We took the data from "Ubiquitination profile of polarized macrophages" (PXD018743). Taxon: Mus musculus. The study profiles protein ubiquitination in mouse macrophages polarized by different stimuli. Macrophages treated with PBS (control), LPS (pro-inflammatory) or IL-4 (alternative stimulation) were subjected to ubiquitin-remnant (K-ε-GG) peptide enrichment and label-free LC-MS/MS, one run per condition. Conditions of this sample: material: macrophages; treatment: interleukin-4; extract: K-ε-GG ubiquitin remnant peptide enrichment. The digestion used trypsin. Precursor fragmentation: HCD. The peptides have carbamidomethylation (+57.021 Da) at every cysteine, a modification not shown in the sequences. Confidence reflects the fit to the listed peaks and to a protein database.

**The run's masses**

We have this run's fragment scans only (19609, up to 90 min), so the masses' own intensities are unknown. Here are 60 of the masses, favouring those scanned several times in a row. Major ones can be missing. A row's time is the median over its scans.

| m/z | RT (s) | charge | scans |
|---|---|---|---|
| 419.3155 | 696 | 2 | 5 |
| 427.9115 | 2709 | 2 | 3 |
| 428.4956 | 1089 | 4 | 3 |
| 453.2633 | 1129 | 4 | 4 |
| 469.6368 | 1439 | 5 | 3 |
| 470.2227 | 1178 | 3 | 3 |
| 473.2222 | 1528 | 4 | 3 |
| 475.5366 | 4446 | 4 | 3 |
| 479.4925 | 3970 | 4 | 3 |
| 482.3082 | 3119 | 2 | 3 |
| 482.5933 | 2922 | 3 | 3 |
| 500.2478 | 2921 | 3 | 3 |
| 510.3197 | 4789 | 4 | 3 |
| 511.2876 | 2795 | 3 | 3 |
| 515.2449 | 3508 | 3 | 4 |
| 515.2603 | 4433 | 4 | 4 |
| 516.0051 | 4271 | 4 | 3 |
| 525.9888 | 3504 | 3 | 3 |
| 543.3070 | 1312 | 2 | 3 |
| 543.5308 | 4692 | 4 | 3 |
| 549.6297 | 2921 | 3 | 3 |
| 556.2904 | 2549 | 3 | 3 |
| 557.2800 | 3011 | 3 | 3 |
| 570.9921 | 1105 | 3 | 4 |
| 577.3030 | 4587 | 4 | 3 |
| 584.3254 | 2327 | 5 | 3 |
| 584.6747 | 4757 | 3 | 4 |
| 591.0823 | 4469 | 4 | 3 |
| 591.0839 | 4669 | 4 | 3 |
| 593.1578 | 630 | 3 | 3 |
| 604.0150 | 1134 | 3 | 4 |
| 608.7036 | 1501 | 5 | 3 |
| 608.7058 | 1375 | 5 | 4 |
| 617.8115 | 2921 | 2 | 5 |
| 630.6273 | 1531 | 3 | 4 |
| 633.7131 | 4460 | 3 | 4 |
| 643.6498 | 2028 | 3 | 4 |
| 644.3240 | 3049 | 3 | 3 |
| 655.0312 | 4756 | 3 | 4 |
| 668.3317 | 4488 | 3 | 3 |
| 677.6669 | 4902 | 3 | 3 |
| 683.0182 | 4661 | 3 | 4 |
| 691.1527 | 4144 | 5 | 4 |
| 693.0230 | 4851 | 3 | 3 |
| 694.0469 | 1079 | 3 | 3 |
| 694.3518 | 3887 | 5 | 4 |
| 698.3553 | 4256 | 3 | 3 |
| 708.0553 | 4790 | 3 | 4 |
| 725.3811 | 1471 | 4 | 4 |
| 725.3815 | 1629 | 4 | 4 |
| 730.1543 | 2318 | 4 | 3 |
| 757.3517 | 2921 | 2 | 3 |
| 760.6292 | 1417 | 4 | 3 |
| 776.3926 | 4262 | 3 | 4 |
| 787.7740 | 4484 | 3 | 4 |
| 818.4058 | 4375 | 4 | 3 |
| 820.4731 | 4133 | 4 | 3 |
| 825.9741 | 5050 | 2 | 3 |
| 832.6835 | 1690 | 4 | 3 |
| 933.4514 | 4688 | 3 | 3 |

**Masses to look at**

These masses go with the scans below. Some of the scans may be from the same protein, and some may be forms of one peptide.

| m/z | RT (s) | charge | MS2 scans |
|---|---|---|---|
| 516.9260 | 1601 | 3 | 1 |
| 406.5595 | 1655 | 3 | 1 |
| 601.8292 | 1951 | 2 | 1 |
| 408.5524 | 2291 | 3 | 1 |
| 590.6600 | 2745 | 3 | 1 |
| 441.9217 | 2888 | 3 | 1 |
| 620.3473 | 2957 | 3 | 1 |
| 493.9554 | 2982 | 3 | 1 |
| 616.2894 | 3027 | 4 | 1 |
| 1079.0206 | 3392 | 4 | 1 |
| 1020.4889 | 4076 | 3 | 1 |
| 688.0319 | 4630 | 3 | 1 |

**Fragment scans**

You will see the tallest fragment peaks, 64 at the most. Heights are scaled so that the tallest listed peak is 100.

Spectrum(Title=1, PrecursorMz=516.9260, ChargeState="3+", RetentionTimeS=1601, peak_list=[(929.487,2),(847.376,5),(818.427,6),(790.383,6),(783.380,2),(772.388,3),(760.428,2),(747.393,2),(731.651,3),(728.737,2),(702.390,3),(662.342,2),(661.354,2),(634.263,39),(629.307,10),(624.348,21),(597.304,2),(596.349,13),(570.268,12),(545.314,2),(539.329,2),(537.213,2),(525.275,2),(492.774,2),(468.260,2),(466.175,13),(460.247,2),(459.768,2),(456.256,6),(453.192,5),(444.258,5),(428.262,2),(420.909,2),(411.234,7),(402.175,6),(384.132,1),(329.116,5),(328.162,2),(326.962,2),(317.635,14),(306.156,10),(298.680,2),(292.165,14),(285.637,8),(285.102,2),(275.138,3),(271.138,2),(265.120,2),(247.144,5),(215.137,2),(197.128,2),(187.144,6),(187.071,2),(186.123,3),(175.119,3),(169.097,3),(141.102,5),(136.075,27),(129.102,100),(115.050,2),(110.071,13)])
Interpretation: YKPAK(+114.04)GGVPAHM(+15.99)Y
Probability correct: 0.99
Source protein: Protein ecdysoneless homolog (Ecd, Q9CS74)
Ion assignments: immonium H at 110.071, immonium Y at 136.075, y2-CH4SO at 265.120, b2-NH3 at 275.138, y5-CH4SO^2+ at 285.637, b2 at 292.165, internal-PAH at 306.156, y5^2+ at 317.635, y2 at 329.116, y3-CH4SO at 402.175, internal-PAK(+114.04) at 411.234, internal-PAHM(+15.99) at 453.192, internal-K(+114.04)GGV at 456.256, y3 at 466.175, internal-PAK(+114.04)GG at 525.275, y4 at 537.213, internal-KPAK(+114.04) at 539.329, y5-CH4SO at 570.268, y11-CH4SO^2+ at 597.304, internal-PAK(+114.04)GGV at 624.348, y11^2+ at 629.307, y5 at 634.263, b5 at 702.390, y8-CH4SO at 783.380, y8 at 847.376

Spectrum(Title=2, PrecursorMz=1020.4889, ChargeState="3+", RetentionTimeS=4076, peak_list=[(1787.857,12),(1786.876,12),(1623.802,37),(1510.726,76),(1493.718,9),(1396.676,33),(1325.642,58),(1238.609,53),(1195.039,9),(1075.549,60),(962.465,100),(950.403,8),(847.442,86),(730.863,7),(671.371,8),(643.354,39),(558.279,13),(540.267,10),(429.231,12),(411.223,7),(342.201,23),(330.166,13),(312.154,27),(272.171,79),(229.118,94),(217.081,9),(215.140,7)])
Interpretation: VELSEINGDAGSTYINASYIDGFK(+114.04)EPR
Probability correct: 0.99
Source protein: Receptor-type tyrosine-protein phosphatase C (Ptprc, P06800)
Ion assignments: internal-SE at 217.081, b2 at 229.118, y2 at 272.171, internal-ELS-H2O at 312.154, internal-ELS at 330.166, b3 at 342.201, b4-H2O at 411.223, b4 at 429.231, b5-H2O at 540.267, b5 at 558.279, y4 at 643.354, b6 at 671.371, y6 at 847.442, y7 at 962.465, y8 at 1075.549, y21^2+ at 1195.039, y9 at 1238.609, y10 at 1325.642, y11 at 1396.676, y12-NH3 at 1493.718, y12 at 1510.726, y13 at 1623.802, y14 at 1786.876

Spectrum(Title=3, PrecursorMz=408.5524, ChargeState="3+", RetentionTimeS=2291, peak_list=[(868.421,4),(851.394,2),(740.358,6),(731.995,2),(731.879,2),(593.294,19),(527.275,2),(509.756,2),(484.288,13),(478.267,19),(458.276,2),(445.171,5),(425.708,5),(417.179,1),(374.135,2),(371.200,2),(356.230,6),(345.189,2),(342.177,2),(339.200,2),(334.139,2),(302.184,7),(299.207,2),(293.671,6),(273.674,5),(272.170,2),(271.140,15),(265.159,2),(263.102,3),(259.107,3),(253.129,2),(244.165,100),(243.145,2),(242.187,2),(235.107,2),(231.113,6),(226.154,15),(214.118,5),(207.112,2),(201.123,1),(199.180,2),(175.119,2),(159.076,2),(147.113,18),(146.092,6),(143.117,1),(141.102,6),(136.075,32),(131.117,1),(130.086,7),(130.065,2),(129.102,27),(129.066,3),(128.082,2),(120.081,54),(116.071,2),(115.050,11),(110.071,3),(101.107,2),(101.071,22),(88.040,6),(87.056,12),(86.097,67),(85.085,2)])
Interpretation: LK(+114.04)QFDAYPK
Probability correct: 0.99
Source protein: Endoplasmic reticulum-Golgi intermediate compartment protein 3 (Ergic3, Q9CQE7)
Ion assignments: immonium L/I at 86.097, immonium D at 88.040, immonium Q at 101.071, immonium K at 101.107, immonium F at 120.081, y1-H2O at 129.102, y1-NH3 at 130.086, immonium Y at 136.075, y1 at 147.113, internal-AY-CO at 207.112, y2-H2O at 226.154, internal-AY at 235.107, y2 at 244.165, internal-FD at 263.102, internal-FDA at 334.139, b2-NH3 at 339.200, b2 at 356.230, y7-H2O^2+ at 425.708, y4 at 478.267, b3 at 484.288, y5 at 593.294, y6 at 740.358, y7-NH3 at 851.394, y7 at 868.421

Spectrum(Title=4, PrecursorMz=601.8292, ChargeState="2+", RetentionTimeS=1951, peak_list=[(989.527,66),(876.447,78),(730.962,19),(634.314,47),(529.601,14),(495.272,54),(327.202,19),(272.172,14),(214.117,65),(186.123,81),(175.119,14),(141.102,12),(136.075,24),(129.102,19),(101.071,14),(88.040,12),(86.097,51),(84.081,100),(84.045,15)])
Interpretation: NVIK(+114.04)EVSGSR
Probability correct: 0.90
Source protein: Gasdermin-D (Gsdmd, Q9D8T2)
Ion assignments: immonium E-H2O at 84.045, immonium L/I at 86.097, y1 at 175.119, a2 at 186.123, b2 at 214.117, b3 at 327.202, y8^2+ at 495.272, y6 at 634.314, y7 at 876.447, y8 at 989.527

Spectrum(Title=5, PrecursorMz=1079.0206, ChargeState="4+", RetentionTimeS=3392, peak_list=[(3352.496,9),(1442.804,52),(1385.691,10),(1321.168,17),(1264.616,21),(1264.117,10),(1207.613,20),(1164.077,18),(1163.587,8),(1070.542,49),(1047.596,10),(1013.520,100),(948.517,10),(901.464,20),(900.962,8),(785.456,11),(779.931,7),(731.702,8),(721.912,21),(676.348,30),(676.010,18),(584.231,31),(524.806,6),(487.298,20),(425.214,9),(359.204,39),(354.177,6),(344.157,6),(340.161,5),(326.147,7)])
Interpretation: unknown

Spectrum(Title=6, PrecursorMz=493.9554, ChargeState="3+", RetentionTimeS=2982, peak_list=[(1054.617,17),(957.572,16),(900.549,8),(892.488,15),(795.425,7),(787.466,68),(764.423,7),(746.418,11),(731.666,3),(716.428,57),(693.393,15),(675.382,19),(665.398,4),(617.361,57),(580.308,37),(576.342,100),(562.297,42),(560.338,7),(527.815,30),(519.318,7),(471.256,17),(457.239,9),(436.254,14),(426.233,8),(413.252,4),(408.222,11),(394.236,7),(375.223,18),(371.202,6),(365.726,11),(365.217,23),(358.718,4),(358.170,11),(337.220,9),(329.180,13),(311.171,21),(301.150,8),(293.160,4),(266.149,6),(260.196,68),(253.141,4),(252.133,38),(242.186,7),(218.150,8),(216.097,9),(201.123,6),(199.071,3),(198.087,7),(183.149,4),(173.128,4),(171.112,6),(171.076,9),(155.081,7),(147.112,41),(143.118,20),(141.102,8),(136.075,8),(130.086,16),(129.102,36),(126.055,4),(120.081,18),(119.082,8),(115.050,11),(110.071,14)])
Interpretation: QSLPPGLAVK(+114.04)DLK
Probability correct: 0.99
Source protein: Large ribosomal subunit protein eL38 (Rpl38, Q9JJI8)
Ion assignments: y1-H2O at 129.102, y1-NH3 at 130.086, internal-GL-CO at 143.118, y1 at 147.112, internal-PG at 155.081, internal-GL at 171.112, internal-SL-CO at 173.128, b2-H2O at 198.087, b2-NH3 at 199.071, internal-SL at 201.123, b2 at 216.097, y2-H2O at 242.186, internal-PPG at 252.133, y2 at 260.196, b3-H2O at 311.171, b3 at 329.180, internal-K(+114.04)D at 358.170, y5^2+ at 358.718, internal-LPPG at 365.217, y3 at 375.223, y6^2+ at 394.236, b4-H2O at 408.222, internal-AVK(+114.04) at 413.252, b4 at 426.233, internal-PPGLA at 436.254, internal-VK(+114.04)D at 457.239, internal-K(+114.04)DL at 471.256, y9^2+ at 527.815, b6-H2O at 562.297, y10^2+ at 576.342, b6 at 580.308, y4 at 617.361, a7 at 665.398, b7-H2O at 675.382, b7 at 693.393, y5 at 716.428, b8-H2O at 746.418, b8 at 764.423, y6 at 787.466, y7 at 900.549, y8 at 957.572, y9 at 1054.617

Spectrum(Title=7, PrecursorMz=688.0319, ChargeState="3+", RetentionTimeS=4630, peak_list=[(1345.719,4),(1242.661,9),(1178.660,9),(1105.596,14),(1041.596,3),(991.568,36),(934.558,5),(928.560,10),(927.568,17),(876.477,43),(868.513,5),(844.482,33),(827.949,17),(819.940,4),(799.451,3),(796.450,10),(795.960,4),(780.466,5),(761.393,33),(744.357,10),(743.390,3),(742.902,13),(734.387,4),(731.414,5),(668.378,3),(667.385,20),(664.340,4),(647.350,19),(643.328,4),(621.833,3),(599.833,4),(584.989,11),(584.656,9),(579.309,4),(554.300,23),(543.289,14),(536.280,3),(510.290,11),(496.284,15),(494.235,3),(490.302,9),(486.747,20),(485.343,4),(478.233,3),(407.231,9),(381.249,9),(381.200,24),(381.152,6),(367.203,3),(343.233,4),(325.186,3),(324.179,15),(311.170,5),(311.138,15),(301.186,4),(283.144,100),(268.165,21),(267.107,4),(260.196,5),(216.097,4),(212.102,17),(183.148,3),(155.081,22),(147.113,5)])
Interpretation: FYPGLLEHNPNLLFM(+15.99)LK
Probability correct: 0.99
Source protein: Ran-binding protein 10 (Ranbp10, Q6VN19)
Ion assignments: y1 at 147.113, internal-PG at 155.081, internal-NP at 212.102, y2 at 260.196, internal-EH at 267.107, internal-PGL at 268.165, a2 at 283.144, b2 at 311.138, internal-PNL at 325.186, y3-CH4SO at 343.233, internal-EHN at 381.152, internal-PGLL at 381.249, y3 at 407.231, y4-CH4SO at 490.302, internal-LEHN at 494.235, y8^2+ at 496.284, internal-PGLLE at 510.290, y4 at 554.300, y15^3+ at 584.656, y15^3+ isotope at 584.989, y10^2+ at 621.833, internal-PGLLEH at 647.350, y5 at 667.385, y12-NH3^2+ at 734.387, y12^2+ at 742.902, y6 at 780.466, y14^2+ at 827.949, y15-CH4SO^2+ at 844.482, y15^2+ at 876.477, y8-CH4SO at 927.568, y8 at 991.568, y9 at 1105.596, y10-CH4SO at 1178.660, y10 at 1242.661

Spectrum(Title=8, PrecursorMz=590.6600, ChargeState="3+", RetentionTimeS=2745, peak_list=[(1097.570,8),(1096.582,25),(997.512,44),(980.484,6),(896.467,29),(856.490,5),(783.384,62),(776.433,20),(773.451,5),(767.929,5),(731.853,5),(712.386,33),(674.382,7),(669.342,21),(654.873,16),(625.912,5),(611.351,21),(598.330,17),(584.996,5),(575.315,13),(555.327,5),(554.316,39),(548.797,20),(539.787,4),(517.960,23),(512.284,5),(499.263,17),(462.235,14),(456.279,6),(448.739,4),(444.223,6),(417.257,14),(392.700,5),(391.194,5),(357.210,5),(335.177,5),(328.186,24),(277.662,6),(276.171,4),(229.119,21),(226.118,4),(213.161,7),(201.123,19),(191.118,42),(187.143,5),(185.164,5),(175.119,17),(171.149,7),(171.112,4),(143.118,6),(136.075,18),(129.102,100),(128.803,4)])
Interpretation: AFKDIVVTINDHK(+114.04)R
Probability correct: 0.99
Source protein: Receptor-type tyrosine-protein phosphatase C (Ptprc, P06800)
Ion assignments: y1 at 175.119, internal-IV-CO at 185.164, a2 at 191.118, internal-VT at 201.123, internal-IV at 213.161, internal-DI at 229.119, internal-FK at 276.171, y3^2+ at 277.662, internal-DIV at 328.186, y4^2+ at 335.177, internal-KDI at 357.210, y2 at 417.257, b4-H2O at 444.223, y6^2+ at 448.739, internal-KDIV at 456.279, b4 at 462.235, y7^2+ at 499.263, y12^3+ at 517.960, y8-H2O^2+ at 539.787, y8^2+ at 548.797, y3 at 554.316, b5 at 575.315, y9^2+ at 598.330, y10^2+ at 654.873, y4 at 669.342, b6 at 674.382, y11^2+ at 712.386, b7 at 773.451, y12^2+ at 776.433, y5 at 783.384, b8-H2O at 856.490, y6 at 896.467, y7-NH3 at 980.484, y7 at 997.512, y8 at 1096.582

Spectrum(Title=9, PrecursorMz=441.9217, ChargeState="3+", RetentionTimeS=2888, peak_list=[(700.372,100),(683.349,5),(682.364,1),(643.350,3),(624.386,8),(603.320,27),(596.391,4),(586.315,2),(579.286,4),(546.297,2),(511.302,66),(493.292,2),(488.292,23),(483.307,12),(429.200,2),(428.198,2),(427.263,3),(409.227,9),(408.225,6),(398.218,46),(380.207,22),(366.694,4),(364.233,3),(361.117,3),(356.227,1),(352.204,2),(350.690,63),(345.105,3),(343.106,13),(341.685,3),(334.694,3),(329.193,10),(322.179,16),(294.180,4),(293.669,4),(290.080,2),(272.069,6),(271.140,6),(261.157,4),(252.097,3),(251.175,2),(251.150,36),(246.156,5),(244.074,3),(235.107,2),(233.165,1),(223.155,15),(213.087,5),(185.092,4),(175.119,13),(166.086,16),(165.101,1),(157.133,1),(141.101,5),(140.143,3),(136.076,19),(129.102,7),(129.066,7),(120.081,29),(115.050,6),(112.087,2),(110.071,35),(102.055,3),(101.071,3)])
Interpretation: HLFLIPDK(+114.04)AR
Probability correct: 0.99
Source protein: Protein ecdysoneless homolog (Ecd, Q9CS74)
Ion assignments: immonium H at 110.071, immonium R-NH3 at 112.087, immonium F at 120.081, y1 at 175.119, internal-PD-CO at 185.092, internal-PD at 213.087, a2 at 223.155, internal-LF-CO at 233.165, y2 at 246.156, b2 at 251.150, internal-LF at 261.157, y5-H2O^2+ at 341.685, y5^2+ at 350.690, b3-H2O at 380.207, b3 at 398.218, a4 at 483.307, y3 at 488.292, b4-H2O at 493.292, b4 at 511.302, a5 at 596.391, y4 at 603.320, b5 at 624.386, y5-H2O at 682.364, y5-NH3 at 683.349, y5 at 700.372

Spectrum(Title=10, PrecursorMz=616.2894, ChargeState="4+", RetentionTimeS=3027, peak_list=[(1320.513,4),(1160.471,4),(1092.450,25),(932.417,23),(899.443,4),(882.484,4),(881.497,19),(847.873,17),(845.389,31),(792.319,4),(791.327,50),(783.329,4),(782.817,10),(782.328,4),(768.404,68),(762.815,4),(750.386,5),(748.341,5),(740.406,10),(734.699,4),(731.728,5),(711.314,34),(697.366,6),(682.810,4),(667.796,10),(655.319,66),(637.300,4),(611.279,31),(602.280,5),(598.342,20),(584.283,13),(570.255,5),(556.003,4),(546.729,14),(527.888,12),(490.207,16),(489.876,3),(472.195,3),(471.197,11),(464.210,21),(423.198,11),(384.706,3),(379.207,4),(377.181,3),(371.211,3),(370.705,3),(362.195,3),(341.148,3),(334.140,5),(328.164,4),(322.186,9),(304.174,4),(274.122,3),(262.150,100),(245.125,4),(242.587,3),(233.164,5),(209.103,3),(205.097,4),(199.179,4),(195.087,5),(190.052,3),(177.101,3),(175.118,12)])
Interpretation: LAHGFEILCSK(+114.04)CSPHFSDSR
Probability correct: 0.99
Source protein: Protein ecdysoneless homolog (Ecd, Q9CS74)
Ion assignments: y1 at 175.118, internal-GF-CO at 177.101, internal-HG at 195.087, internal-GF at 205.097, internal-AH at 209.103, y2-NH3 at 245.125, y2 at 262.150, internal-LC at 274.122, b3-H2O at 304.174, b3 at 322.186, b6^2+ at 328.164, internal-GFE at 334.140, y3 at 377.181, b4 at 379.207, b7^2+ at 384.706, y7^2+ at 423.198, y4 at 464.210, internal-HGFE at 471.197, internal-CSK(+114.04)-H2O at 472.195, internal-CSK(+114.04) at 490.207, y12^3+ at 527.888, y9^2+ at 546.729, y18^4+ at 570.255, y5 at 611.279, b6-H2O at 637.300, b6 at 655.319, y10^2+ at 667.796, y11^2+ at 711.314, a7 at 740.406, y6 at 748.341, b7-H2O at 750.386, b7 at 768.404, y12-H2O^2+ at 782.328, y12-NH3^2+ at 782.817, y12^2+ at 791.327, y7 at 845.389, y13^2+ at 847.873, b8 at 881.497, y8 at 932.417, y9 at 1092.450

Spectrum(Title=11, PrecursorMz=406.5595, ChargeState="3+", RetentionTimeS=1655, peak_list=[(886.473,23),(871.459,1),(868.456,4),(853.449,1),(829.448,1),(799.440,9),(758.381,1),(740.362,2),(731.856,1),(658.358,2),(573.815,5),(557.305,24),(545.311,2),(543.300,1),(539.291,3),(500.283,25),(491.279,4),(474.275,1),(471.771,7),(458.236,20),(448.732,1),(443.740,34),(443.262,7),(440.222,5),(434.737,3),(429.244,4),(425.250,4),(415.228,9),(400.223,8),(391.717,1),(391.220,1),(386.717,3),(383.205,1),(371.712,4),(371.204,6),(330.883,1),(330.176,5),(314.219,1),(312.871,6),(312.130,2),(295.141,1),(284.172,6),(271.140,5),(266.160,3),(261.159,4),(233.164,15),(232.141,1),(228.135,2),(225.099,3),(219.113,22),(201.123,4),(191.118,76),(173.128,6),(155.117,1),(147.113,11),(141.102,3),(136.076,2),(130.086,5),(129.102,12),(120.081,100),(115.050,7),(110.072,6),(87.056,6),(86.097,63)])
Interpretation: AFISK(+114.04)VSSHK
Probability correct: 0.99
Source protein: Protein ecdysoneless homolog (Ecd, Q9CS74)
Ion assignments: immonium L/I at 86.097, immonium H at 110.072, immonium F at 120.081, y1-H2O at 129.102, y1-NH3 at 130.086, y1 at 147.113, internal-IS-CO at 173.128, a2 at 191.118, internal-IS at 201.123, b2 at 219.113, internal-SH at 225.099, internal-FI-CO at 233.164, internal-FI at 261.159, y2-H2O at 266.160, y2 at 284.172, internal-SSH at 312.130, internal-SK(+114.04) at 330.176, y3 at 371.204, b6-H2O^2+ at 371.712, y6-H2O^2+ at 391.220, y6^2+ at 400.223, b7-H2O^2+ at 415.228, internal-ISK(+114.04)-H2O at 425.250, internal-SK(+114.04)V at 429.244, y7-H2O^2+ at 434.737, y4-H2O at 440.222, internal-ISK(+114.04) at 443.262, y7^2+ at 443.740, y4 at 458.236, y8-H2O^2+ at 491.279, y8^2+ at 500.283, y5-H2O at 539.291, y5 at 557.305, y9^2+ at 573.815, y6 at 799.440, y7-H2O at 868.456, y7 at 886.473

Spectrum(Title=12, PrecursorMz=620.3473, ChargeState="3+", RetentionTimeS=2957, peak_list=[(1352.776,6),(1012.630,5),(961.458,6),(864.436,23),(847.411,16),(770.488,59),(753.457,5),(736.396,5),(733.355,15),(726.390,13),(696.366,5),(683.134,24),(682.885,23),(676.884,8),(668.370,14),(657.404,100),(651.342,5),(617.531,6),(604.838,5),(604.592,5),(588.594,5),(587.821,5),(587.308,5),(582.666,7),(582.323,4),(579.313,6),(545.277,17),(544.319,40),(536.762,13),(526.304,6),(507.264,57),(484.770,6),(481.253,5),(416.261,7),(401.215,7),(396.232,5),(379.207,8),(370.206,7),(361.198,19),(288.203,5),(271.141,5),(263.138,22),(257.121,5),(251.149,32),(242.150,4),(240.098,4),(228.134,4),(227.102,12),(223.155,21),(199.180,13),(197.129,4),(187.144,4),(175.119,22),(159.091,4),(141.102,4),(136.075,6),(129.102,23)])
Interpretation: HLQQPENK(+114.04)ILQQLR
Probability correct: 0.99
Source protein: Gasdermin-D (Gsdmd, Q9D8T2)
Ion assignments: y1 at 175.119, a2 at 223.155, internal-PE at 227.102, internal-LQ at 242.150, b2 at 251.149, y2 at 288.203, b3-H2O at 361.198, internal-LQQ at 370.206, b3 at 379.207, y3 at 416.261, b4 at 507.264, b8-NH3^2+ at 536.762, y4 at 544.319, b8^2+ at 545.277, y5 at 657.404, y10-NH3^2+ at 668.370, y10^2+ at 676.884, internal-PENK(+114.04)I at 696.366, b6 at 733.355, y6-NH3 at 753.457, y6 at 770.488, b7 at 847.411, y7 at 1012.630, y10 at 1352.776

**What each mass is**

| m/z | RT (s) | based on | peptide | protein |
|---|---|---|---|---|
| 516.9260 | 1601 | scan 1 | YKPAK(+114.04)GGVPAHM(+15.99)Y | Ecd |
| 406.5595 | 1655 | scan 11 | AFISK(+114.04)VSSHK | Ecd |
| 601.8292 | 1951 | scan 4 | NVIK(+114.04)EVSGSR | Gsdmd |
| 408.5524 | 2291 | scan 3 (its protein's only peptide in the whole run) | LK(+114.04)QFDAYPK | Ergic3 (rests on one peptide) |
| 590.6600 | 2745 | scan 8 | AFKDIVVTINDHK(+114.04)R | Ptprc |
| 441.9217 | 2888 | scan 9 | HLFLIPDK(+114.04)AR | Ecd |
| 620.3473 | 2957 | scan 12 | HLQQPENK(+114.04)ILQQLR | Gsdmd |
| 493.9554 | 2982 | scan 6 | QSLPPGLAVK(+114.04)DLK | Rpl38 |
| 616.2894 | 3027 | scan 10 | LAHGFEILCSK(+114.04)CSPHFSDSR | Ecd |
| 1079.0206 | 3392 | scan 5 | unknown | - |
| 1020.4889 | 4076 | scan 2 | VELSEINGDAGSTYINASYIDGFK(+114.04)EPR | Ptprc |
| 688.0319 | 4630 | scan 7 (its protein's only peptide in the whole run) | FYPGLLEHNPNLLFM(+15.99)LK | Ranbp10 (rests on one peptide) |

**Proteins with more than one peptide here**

- Scans 1, 9, 10 and 11: 4 peptides of Protein ecdysoneless homolog (Ecd, Q9CS74). These scans cover residues 17-26, 64-76, 304-323 and 459-468 of its 641 residues.
- Scans 2 and 8: 2 peptides of Receptor-type tyrosine-protein phosphatase C (Ptprc, P06800). These scans cover residues 683-709 and 764-777 of its 1293 residues.
- Scans 4 and 12: 2 peptides of Gasdermin-D (Gsdmd, Q9D8T2). These scans cover residues 11-20 and 139-152 of its 487 residues.